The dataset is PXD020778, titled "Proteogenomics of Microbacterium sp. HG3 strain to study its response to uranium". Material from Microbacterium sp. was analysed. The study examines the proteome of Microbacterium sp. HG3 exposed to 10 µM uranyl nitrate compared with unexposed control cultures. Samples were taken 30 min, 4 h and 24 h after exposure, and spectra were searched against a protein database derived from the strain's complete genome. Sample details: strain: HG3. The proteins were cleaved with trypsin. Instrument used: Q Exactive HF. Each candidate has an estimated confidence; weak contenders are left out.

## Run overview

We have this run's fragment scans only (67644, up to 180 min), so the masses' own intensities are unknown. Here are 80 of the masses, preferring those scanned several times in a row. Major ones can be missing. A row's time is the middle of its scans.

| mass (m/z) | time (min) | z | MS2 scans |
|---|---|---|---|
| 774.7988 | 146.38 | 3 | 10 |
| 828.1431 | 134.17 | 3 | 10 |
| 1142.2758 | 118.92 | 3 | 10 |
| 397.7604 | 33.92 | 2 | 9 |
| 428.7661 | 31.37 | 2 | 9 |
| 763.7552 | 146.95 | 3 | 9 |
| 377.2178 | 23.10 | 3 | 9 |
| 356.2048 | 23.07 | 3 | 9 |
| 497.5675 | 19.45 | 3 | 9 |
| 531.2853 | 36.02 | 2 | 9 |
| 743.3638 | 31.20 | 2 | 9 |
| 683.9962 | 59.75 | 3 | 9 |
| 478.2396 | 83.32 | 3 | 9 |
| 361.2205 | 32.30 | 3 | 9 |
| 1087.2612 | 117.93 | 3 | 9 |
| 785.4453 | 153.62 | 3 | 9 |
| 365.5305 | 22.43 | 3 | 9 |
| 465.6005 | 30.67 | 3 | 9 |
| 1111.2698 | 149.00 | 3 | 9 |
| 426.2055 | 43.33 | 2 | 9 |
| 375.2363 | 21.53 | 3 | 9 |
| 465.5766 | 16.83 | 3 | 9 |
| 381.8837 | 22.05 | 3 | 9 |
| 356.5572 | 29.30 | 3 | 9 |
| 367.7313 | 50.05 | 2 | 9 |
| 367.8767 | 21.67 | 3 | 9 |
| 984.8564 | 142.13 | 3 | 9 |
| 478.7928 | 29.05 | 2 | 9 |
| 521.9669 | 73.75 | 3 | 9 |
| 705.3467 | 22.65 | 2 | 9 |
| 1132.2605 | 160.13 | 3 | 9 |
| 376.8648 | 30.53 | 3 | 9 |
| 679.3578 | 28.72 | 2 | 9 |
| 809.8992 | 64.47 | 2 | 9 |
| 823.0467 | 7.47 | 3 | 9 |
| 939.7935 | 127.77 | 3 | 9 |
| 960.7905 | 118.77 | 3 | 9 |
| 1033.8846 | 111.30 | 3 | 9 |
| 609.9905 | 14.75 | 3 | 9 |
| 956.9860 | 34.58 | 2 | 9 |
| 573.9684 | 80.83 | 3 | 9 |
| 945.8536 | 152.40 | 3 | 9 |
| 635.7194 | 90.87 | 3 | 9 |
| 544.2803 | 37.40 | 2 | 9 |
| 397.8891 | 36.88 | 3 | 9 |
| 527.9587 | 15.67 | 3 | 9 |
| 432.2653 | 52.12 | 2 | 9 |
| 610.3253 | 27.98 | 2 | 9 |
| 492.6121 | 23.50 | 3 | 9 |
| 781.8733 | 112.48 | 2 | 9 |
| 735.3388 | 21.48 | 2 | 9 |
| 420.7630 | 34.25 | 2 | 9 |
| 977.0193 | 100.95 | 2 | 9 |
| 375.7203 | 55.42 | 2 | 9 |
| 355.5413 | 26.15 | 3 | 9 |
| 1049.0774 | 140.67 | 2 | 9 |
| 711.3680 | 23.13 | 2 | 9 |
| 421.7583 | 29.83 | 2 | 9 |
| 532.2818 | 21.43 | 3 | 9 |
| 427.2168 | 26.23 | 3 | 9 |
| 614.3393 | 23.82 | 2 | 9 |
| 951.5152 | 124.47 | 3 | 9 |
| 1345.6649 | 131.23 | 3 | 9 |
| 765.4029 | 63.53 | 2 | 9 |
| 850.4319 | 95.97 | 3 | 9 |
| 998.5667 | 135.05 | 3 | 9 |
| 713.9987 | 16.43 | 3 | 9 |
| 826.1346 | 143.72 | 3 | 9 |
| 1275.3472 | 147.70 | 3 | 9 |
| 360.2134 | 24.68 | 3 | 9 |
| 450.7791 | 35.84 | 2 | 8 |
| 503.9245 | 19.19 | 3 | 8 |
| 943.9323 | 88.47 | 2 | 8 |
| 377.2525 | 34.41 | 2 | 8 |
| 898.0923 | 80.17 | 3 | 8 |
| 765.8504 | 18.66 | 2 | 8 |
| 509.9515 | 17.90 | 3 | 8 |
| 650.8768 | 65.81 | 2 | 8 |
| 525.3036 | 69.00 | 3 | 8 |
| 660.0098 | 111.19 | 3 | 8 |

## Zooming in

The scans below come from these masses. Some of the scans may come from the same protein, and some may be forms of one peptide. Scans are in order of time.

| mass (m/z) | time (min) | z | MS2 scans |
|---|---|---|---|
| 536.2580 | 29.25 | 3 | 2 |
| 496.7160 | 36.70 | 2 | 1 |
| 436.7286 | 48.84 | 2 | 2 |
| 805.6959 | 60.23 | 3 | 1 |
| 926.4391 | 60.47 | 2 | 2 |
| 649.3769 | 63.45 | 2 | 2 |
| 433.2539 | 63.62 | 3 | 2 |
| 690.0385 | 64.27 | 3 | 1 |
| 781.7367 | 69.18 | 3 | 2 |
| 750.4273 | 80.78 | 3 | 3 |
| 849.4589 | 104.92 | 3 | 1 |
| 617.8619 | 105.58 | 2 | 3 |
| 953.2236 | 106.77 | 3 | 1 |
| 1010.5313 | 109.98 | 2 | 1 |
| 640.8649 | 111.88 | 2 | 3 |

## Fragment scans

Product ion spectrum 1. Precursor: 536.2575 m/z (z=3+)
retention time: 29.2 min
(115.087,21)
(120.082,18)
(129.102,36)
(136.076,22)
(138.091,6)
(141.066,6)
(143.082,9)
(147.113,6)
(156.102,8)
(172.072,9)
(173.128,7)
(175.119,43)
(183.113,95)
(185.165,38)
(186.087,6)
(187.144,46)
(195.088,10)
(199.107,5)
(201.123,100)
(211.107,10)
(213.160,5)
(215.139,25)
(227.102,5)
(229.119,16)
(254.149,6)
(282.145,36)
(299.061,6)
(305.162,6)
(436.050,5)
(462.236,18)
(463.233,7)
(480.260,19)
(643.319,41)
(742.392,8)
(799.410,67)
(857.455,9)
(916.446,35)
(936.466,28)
Annotation:
mz,ion
115.087,internal AA-28
120.082,immonium F
136.076,immonium Y
143.082,internal AA
172.072,internal NG
175.119,y1
186.087,internal AN
195.088,internal HG
201.123,a2
211.107,b2-18
229.119,b2
282.145,b3-18
305.162,y2-17
463.233,y4-17
480.260,y4
643.319,y5
742.392,y6
799.410,y7
936.466,y8
Proposed peptide: EVAANGEHGVYSAFR 0.99
Protein: DUF262 domain-containing protein (PWF71_07480, A0AAJ5VE26, Microbacterium maritypicum)

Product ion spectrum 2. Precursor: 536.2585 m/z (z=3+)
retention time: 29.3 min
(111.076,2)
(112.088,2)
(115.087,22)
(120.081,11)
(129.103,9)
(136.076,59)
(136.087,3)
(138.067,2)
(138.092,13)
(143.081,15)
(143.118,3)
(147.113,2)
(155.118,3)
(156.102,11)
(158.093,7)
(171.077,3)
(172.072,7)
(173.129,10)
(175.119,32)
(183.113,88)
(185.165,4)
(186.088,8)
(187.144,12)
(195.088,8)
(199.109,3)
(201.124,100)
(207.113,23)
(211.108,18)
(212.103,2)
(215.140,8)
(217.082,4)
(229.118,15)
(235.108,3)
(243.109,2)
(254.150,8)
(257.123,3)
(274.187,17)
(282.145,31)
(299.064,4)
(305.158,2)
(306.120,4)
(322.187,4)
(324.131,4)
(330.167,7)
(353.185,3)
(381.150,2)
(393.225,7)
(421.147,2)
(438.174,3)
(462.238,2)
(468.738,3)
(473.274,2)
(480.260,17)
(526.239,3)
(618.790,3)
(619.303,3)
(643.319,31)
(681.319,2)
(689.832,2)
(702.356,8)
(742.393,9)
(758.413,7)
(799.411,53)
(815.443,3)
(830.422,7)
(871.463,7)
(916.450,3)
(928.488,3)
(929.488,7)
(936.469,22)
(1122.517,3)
Same precursor as scan 1 and at about the same time. The peaks in common include scan 1's b2, y1, y4, y5, y6, y7 and y8.
Annotation:
mz,ion
112.088,immonium R-17
115.087,internal AA-28
120.081,immonium F
136.076,immonium Y
143.081,internal AA
158.093,y1-17
172.072,internal NG
175.119,y1
186.088,internal AN
195.088,internal HG
201.124,a2
211.108,b2-18
229.118,b2
243.109,internal ANG
257.123,internal AAN
282.145,b3-18
305.158,y2-17
306.120,internal GEH-18
322.187,y2
324.131,internal GEH
353.185,b4-18
381.150,internal GEHG
393.225,y3
438.174,internal NGEH
468.738,y8^2
480.260,y4
618.790,y11^2
643.319,y5
681.319,y13-17^2
689.832,y13^2
742.393,y6
799.411,y7
936.469,y8
1122.517,y10
Proposed peptide: EVAANGEHGVYSAFR 0.99
Protein: DUF262 domain-containing protein (PWF71_07480, A0AAJ5VE26, Microbacterium maritypicum)

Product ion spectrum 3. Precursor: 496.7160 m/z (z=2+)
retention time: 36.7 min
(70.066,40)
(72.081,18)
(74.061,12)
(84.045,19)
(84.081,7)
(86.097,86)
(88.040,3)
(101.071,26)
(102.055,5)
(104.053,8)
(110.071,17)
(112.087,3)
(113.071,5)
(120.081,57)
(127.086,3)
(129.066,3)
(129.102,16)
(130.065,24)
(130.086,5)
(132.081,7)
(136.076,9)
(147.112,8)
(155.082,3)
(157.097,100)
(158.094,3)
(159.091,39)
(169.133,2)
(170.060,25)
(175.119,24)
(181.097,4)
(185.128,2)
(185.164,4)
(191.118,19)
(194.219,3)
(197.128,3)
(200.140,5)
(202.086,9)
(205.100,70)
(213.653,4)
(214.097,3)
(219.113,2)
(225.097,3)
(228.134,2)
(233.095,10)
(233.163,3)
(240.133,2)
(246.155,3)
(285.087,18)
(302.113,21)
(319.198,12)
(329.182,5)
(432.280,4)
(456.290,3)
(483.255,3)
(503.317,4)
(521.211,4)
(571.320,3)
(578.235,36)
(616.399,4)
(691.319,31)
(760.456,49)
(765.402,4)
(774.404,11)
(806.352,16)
Annotation:
mz,ion
84.045,immonium E-18
86.097,immonium L/I
88.040,immonium D
102.055,immonium E
112.087,immonium R-17
158.094,y1-17
159.091,immonium W
175.119,y1
228.134,internal IGG
302.113,b2
521.211,y4
578.235,y5
691.319,y6
806.352,y7
Proposed peptide: WDIGGC(cam)ER 0.99
Protein: DUF262 domain-containing protein (PWF71_07480, A0AAJ5VE26, Microbacterium maritypicum)
Likely co-fragmented peptide: TMGSLALTAK (2+, m/z 496.78): y1 147.112, b2 233.095, y3 319.198, y4 432.280, y5 503.317, y6 616.399, y8 760.456

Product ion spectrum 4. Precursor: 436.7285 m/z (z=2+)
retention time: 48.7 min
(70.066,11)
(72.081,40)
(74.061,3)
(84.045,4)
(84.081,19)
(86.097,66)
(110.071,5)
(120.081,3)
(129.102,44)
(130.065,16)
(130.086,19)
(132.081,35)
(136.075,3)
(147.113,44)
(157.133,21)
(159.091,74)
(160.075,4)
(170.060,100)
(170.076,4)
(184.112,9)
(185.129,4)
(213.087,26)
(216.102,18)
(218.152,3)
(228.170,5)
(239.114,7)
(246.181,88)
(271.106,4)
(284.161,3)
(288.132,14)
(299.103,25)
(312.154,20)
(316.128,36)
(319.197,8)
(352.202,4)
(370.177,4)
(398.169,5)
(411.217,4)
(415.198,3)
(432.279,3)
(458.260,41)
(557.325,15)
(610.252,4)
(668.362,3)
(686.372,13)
Annotation:
mz,ion
70.066,immonium P
72.081,immonium V
84.045,immonium E-18
84.081,immonium K-17
129.102,y1-18
130.086,y1-17
147.113,y1
159.091,immonium W
213.087,internal PD
228.170,y2-18
246.181,y2
288.132,a2
312.154,internal VPD
316.128,b2
415.198,b3
458.260,y4
557.325,y5
668.362,y6-18
686.372,y6
Proposed peptide: WEVPDVK 0.99
Protein: DUF262 domain-containing protein (PWF71_07480, A0AAJ5VE26, Microbacterium maritypicum)

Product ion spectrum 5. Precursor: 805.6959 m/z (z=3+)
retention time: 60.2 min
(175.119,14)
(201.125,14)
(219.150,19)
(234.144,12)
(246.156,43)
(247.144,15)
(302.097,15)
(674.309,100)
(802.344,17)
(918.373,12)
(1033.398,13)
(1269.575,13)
Annotation:
mz,ion
175.119,y1
246.156,y2
302.097,b3
674.309,y6
802.344,b7
918.373,y8
1033.398,y9
1269.575,b12
Proposed peptide: ADDWSARPVGVDLDEDPESDAR 0.90

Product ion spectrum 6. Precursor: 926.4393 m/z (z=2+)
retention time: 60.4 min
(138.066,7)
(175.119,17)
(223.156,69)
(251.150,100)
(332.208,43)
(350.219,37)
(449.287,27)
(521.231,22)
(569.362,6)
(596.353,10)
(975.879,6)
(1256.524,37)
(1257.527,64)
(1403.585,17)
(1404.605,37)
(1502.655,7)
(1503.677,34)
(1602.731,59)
Annotation: nothing assigned
Proposed peptide: unassigned

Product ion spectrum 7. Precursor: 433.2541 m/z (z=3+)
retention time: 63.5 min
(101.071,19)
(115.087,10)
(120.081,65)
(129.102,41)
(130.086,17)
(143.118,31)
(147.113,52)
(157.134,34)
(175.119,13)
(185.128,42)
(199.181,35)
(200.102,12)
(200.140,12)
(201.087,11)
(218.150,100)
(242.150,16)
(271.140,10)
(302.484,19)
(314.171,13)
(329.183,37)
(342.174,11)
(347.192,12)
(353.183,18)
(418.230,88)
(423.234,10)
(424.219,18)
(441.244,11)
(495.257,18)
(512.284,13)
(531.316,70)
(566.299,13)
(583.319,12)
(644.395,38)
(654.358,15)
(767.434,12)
Annotation:
mz,ion
101.071,a1
129.102,y1-18
130.086,y1-17
147.113,y1
157.134,internal AL-28
185.128,internal AL
200.102,internal QA
200.140,y2-18
201.087,internal AE
218.150,y2
242.150,b2
271.140,internal QAA
314.171,internal LAE
329.183,y3-18
347.192,y3
353.183,b3-17
418.230,y4
423.234,b4-18
424.219,b4-17
441.244,b4
495.257,b5-17
512.284,b5
531.316,y5
566.299,b6-17
583.319,b6
644.395,y6
654.358,b7
767.434,b8
Proposed peptide: QIQAAAALLAEAK 0.99

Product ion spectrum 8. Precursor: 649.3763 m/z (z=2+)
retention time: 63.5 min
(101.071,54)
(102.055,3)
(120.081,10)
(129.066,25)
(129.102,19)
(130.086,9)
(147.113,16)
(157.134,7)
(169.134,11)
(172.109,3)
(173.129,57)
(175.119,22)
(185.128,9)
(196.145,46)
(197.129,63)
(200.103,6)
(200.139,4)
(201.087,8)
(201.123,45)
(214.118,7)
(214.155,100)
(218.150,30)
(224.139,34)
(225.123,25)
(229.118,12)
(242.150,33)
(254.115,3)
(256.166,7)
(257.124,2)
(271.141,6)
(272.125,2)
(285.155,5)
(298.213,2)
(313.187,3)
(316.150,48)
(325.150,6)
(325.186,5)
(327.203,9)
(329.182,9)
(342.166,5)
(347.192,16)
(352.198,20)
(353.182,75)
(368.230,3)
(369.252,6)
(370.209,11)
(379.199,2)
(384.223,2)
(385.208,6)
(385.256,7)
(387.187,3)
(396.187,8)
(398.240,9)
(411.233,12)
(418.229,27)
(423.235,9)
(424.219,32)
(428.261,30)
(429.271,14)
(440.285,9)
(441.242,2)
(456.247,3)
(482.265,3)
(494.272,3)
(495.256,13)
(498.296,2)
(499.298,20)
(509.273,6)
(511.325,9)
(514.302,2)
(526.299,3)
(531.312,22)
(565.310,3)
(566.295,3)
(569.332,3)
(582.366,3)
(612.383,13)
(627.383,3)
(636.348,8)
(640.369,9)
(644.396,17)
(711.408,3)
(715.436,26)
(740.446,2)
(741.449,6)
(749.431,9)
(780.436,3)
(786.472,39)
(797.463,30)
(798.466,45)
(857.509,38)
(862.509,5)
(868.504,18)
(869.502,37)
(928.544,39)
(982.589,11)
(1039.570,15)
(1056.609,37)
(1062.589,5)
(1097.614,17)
Same neutral mass as scan 7, in a different charge state and at about the same time. Shared peaks include that scan's b2, b4, y1, y2, y3, y4, y5 and y6.
Annotation:
mz,ion
101.071,a1
102.055,immonium E
129.102,y1-18
130.086,y1-17
147.113,y1
157.134,internal AL-28
172.109,internal QA-28
185.128,internal AL
200.103,internal QA
200.139,y2-18
201.087,internal AE
201.123,y2-17
214.118,internal AAA
214.155,a2
218.150,y2
224.139,b2-18
225.123,b2-17
242.150,b2
254.115,internal AEA-18
256.166,internal AAL
271.141,internal QAA
272.125,internal AEA
285.155,internal AAAA
298.213,internal ALL
313.187,internal IQA
327.203,internal AAAL
329.182,y3-18
347.192,y3
352.198,b3-18
353.182,b3-17
369.252,internal AALL
370.209,b3
384.223,internal IQAA
385.208,internal LAEA
418.229,y4
423.235,b4-18
424.219,b4-17
441.242,b4
494.272,b5-18
495.256,b5-17
531.312,y5
565.310,b6-18
566.295,b6-17
636.348,b7-18
640.369,precursor-18^2
644.396,y6
715.436,y7
749.431,b8-18
786.472,y8
857.509,y9
862.509,b9-18
928.544,y10
1039.570,y11-17
1056.609,y11
1062.589,b11-18
Proposed peptide: QIQAAAALLAEAK 0.99
Likely co-fragmented peptide: SLDLAGQLAPGVR (2+, m/z 648.87): y1 175.119, b3 316.150, y4 428.261, y5 499.298, y6 612.383, y7 740.446, y8 797.463, y9 868.504

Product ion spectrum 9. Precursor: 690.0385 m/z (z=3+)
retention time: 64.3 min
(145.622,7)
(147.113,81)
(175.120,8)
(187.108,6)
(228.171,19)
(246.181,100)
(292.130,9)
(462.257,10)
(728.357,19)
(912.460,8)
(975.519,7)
Annotation:
mz,ion
147.113,y1
187.108,a2
228.171,y2-18
246.181,y2
462.257,y4
728.357,b6
Proposed peptide: DVRIEDLIGRQPVDTDVK 0.60

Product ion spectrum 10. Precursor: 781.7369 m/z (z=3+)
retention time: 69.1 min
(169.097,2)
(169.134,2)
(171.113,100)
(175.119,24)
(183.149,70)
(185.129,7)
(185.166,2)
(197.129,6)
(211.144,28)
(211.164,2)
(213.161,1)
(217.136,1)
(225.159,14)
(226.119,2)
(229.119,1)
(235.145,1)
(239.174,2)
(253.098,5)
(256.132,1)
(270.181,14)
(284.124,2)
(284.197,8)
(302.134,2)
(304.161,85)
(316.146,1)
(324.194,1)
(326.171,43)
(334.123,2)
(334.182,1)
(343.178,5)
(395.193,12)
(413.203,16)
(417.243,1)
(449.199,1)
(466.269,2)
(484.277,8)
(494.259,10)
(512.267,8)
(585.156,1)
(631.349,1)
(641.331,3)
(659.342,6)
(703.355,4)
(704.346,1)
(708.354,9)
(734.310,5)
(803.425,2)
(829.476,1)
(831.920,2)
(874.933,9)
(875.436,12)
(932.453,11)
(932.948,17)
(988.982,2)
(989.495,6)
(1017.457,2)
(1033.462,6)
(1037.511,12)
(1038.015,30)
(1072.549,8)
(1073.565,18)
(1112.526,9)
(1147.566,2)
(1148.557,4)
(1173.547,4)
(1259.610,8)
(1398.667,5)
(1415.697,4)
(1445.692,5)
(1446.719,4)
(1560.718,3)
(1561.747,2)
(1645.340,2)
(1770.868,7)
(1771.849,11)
Annotation:
mz,ion
171.113,b2
175.119,y1
270.181,b3
284.124,internal DSV-18
302.134,internal DSV
304.161,y2
326.171,internal PLD
343.178,y5-18^2
413.203,internal PLDS
659.342,internal PLDSVF
703.355,y5
708.354,y12^2
874.933,y15^2
875.436,y15^2 13C
932.453,y16^2
932.948,y16^2 13C
988.982,y17^2
1017.457,y8-17
1037.511,y18^2
1173.547,y10-17
1398.667,y12-17
1415.697,y12
Proposed peptide: AVVPLDSVFPQGVTTEQRDER 0.90

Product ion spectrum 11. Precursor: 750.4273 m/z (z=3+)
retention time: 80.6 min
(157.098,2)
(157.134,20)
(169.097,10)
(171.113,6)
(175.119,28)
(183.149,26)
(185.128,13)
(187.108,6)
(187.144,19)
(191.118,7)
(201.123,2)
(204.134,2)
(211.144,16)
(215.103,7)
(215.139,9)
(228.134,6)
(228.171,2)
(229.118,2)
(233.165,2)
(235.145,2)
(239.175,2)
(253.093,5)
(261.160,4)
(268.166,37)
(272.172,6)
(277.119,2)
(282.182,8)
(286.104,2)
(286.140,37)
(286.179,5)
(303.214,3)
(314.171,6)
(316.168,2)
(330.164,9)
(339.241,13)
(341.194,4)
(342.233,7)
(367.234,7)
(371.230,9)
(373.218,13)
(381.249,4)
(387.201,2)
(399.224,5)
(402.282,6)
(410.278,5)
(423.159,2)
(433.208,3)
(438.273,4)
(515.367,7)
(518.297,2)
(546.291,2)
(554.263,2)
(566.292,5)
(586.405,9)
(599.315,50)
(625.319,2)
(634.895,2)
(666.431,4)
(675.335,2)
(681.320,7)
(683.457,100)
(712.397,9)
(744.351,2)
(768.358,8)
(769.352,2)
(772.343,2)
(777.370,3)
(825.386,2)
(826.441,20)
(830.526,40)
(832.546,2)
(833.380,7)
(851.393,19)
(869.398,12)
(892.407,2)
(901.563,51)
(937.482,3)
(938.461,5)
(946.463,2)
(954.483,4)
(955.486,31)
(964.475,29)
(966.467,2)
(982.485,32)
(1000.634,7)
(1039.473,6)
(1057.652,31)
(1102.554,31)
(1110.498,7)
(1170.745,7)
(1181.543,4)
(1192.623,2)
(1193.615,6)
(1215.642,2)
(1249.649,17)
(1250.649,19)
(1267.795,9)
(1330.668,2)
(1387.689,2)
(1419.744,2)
Annotation:
mz,ion
157.098,internal GV
157.134,internal AI-28
169.097,internal PA
175.119,y1
183.149,internal LP-28
185.128,internal AI
187.108,internal DV-28
187.144,a2
201.123,internal LD-28
211.144,internal LP
215.103,internal DV
215.139,b2
228.134,internal GVA
228.171,internal VK
229.118,internal LD
253.093,internal HD
268.166,internal PLG
282.182,internal PAI
303.214,y2
316.168,internal AFP
330.164,b3
342.233,y6^2
367.234,internal PLGV
381.249,internal LPLG
387.201,internal AFPA
402.282,y3
438.273,internal PLGVA
515.367,y4
566.292,b5
586.405,y5
625.319,b12^2
666.431,y6-17
681.320,b6
683.457,y6
768.358,b7
830.526,y7
851.393,b8-18
869.398,b8
901.563,y8
964.475,b9-18
982.485,b9
1000.634,y9
1057.652,y10
1170.745,y11
1192.623,b11
1249.649,b12
1250.649,b12 13C
1267.795,y12
1419.744,b14
Proposed peptide: TLDVHDSTLPLGVAFPAIVKR 0.99
Likely co-fragmented peptide: LGDLFENLPEPTR (2+, m/z 750.89): b2 171.113, b3 286.140, y3 373.218, b4 399.224, b5 546.291, y5 599.315, b6 675.335, y6 712.397, y7 826.441, y8 955.486, y9 1102.554, y10 1215.642, y11 1330.668, y12 1387.689

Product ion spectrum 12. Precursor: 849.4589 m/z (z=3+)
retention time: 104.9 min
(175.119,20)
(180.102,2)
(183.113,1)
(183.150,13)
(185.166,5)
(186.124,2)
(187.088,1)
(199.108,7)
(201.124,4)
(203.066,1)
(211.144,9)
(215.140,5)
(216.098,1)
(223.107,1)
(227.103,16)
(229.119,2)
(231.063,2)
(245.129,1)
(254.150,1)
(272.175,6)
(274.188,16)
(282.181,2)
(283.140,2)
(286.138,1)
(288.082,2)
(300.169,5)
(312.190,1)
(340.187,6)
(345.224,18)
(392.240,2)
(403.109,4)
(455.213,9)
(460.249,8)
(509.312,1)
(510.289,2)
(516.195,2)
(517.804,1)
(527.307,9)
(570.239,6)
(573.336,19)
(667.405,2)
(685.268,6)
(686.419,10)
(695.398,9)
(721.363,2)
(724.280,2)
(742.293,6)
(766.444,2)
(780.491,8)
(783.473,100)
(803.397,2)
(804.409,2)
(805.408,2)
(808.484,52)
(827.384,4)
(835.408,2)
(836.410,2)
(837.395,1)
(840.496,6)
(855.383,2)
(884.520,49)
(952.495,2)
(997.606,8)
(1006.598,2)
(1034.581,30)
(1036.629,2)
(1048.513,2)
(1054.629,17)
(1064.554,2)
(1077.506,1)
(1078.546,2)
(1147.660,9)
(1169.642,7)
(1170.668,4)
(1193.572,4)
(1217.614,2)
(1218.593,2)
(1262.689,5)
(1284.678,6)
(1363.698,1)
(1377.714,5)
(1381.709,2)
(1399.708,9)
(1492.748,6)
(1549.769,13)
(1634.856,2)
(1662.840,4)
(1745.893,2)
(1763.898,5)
Annotation:
mz,ion
175.119,y1
183.150,internal LP-28
199.108,internal TP
201.124,internal ID-28
203.066,internal DD-28
211.144,internal LP
215.140,internal LT
227.103,internal PE
229.119,internal ID
231.063,internal DD
272.175,a2
274.188,y2
282.181,internal PAL
286.138,internal DGL
288.082,internal DDG
300.169,b2
312.190,internal LTP
340.187,internal LPE
345.224,y3
392.240,y7^2
403.109,internal DDDG
455.213,internal PEID
460.249,y4
510.289,internal PILDA
527.307,b4
570.239,internal PEIDD
573.336,y5
667.405,a6
685.268,internal PEIDDD
686.419,y6
695.398,b6
766.444,y7-17
780.491,a7
783.473,y7
808.484,b7
884.520,y8
997.606,y9
1034.581,b9
1054.629,y10
1147.660,b10
1169.642,y11
1262.689,b11
1284.678,y12
1377.714,b12
1381.709,y13-18
1399.708,y13
1492.748,b13
1549.769,b14
1634.856,a15
1662.840,b15
1745.893,b16-18
1763.898,b16
Proposed peptide: IWARPALPEIDDDGLTPILDAVR 0.99
Protein: DUF262 domain-containing protein (PWF71_07480, A0AAJ5VE26, Microbacterium maritypicum)

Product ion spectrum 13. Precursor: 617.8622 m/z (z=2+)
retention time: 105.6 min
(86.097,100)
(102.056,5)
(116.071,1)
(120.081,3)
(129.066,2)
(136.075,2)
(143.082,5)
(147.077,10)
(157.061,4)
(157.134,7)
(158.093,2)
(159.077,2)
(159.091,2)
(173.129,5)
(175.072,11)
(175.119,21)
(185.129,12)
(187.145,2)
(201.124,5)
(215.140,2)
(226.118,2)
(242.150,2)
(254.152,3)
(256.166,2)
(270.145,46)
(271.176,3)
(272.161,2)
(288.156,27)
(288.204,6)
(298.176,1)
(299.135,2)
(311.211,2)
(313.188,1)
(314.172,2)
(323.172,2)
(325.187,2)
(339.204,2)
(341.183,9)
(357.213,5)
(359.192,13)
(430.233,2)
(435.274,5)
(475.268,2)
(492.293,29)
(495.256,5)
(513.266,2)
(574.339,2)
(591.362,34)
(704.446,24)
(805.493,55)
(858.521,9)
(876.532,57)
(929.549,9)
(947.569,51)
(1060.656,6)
Annotation:
mz,ion
86.097,immonium L/I
120.081,immonium F
143.082,internal AA
147.077,a2
157.061,b2-18
157.134,internal LA-28
158.093,y1-17
173.129,internal SL-28
175.072,b2
175.119,y1
185.129,internal LA
187.145,internal TL-28
201.124,internal SL
215.140,internal TL
254.152,internal SLA-18
256.166,internal LAA
270.145,b3-18
271.176,y2-17
272.161,internal SLA
288.156,b3
288.204,y2
341.183,b4-18
357.213,internal LAAT
359.192,b4
430.233,b5
435.274,y3
475.268,y4-17
492.293,y4
513.266,b6-18
591.362,y5
704.446,y6
805.493,y7
858.521,y8-18
876.532,y8
929.549,y9-18
947.569,y9
1060.656,y10
Proposed peptide: SSLAATLVGFLR 0.99

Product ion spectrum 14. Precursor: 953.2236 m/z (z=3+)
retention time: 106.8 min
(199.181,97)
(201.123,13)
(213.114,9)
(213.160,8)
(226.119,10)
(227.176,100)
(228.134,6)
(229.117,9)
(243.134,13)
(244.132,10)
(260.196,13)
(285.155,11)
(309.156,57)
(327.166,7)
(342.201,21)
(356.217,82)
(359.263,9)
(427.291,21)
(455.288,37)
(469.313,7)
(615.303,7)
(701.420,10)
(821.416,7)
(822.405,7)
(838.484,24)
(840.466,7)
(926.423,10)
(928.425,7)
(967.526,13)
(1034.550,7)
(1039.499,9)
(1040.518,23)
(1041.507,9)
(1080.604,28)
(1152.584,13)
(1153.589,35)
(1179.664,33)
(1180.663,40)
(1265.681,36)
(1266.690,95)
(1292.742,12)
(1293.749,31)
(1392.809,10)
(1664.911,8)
Annotation:
mz,ion
199.181,a2
201.123,internal TV
213.160,internal VL
227.176,b2
228.134,internal LN
229.117,internal EV
243.134,internal LE
260.196,y2
285.155,internal LNG
342.201,internal LEV
356.217,b3
359.263,y3
427.291,a4
455.288,b4
701.420,y6
838.484,y7
967.526,y8
1080.604,y9
1179.664,y10
1180.663,y10 13C
1292.742,y11
Proposed peptide: LLEVLNGLVDKGNTVIVIEHNLDVIK 0.90
Likely co-fragmented peptide: HSVADSTLDILPAGTIPPNPAELLTSAR (3+, m/z 952.84): b9 926.423, b10 1039.499, b11 1152.584, y12 1265.681

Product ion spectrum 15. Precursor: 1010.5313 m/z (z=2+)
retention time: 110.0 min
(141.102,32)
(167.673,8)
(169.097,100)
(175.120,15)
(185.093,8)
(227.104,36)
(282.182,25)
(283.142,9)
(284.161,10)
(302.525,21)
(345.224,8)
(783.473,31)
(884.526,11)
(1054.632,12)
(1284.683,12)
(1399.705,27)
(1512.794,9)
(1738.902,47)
Against scan 12, this peptide measures about 526.31 Da lighter. Shared peaks include that scan's y1, y3, y7, y8, y10, y12 and y13. Moved by the same mass: that scan's b6 to 169.097 (b2 here), b7 to 282.182 (b3 here).
Annotation:
mz,ion
141.102,a2
169.097,b2
175.120,y1
227.104,internal PE
282.182,b3
345.224,y3
783.473,y7
884.526,y8
1054.632,y10
1284.683,y12
1399.705,y13
1512.794,y14
1738.902,y16
Proposed peptide: PALPEIDDDGLTPILDAVR 0.99
Protein: DUF262 domain-containing protein (PWF71_07480, A0AAJ5VE26, Microbacterium maritypicum)

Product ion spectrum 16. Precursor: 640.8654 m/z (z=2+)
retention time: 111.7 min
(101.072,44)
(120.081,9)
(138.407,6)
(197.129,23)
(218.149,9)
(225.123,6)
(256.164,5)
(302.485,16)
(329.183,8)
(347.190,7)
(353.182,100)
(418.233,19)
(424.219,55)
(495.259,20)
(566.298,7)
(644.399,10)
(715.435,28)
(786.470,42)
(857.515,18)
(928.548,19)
Compared with scan 8, this peptide measures about 17.02 Da lighter. The peaks in common include that scan's y2, y3, y4, y6, y7, y8, y9 and y10. Moved by the same mass: scan 8's b2 to 225.123, b3 to 353.182, b4 to 424.219.
Annotation:
mz,ion
101.072,immonium Q
197.129,a2
218.149,y2
225.123,b2
256.164,internal AAL
329.183,y3-18
347.190,y3
353.182,b3
418.233,y4
424.219,b4
495.259,b5
566.298,b6
644.399,y6
715.435,y7
786.470,y8
857.515,y9
928.548,y10
Proposed peptide: (pyro)-QIQAAAALLAEAK 0.99

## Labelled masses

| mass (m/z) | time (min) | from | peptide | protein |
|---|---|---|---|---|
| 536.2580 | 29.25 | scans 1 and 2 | EVAANGEHGVYSAFR | DUF262 domain-containing protein (A0AAJ5VE26) |
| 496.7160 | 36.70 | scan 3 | WDIGGC(cam)ER | DUF262 domain-containing protein (A0AAJ5VE26) |
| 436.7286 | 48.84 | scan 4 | WEVPDVK | DUF262 domain-containing protein (A0AAJ5VE26) |
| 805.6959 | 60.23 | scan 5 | ADDWSARPVGVDLDEDPESDAR | - |
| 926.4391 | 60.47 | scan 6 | unassigned | - |
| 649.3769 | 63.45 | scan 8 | QIQAAAALLAEAK | - |
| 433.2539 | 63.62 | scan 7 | QIQAAAALLAEAK | - |
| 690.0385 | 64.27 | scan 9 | DVRIEDLIGRQPVDTDVK (uncertain) | - |
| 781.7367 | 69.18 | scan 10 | AVVPLDSVFPQGVTTEQRDER | - |
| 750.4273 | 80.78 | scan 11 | TLDVHDSTLPLGVAFPAIVKR | - |
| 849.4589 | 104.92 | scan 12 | IWARPALPEIDDDGLTPILDAVR | DUF262 domain-containing protein (A0AAJ5VE26) |
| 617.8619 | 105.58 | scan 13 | SSLAATLVGFLR | - |
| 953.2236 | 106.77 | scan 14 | LLEVLNGLVDKGNTVIVIEHNLDVIK | - |
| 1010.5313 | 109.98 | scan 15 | PALPEIDDDGLTPILDAVR | DUF262 domain-containing protein (A0AAJ5VE26) |
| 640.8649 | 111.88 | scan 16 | (pyro)-QIQAAAALLAEAK | - |

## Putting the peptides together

- Scans 1, 2, 3, 4, 12 and 15: 5 peptides of DUF262 domain-containing protein (PWF71_07480, A0AAJ5VE26, Microbacterium maritypicum). These scans cover residues 36-43, 260-274, 532-554 and 576-582 of its 667 residues.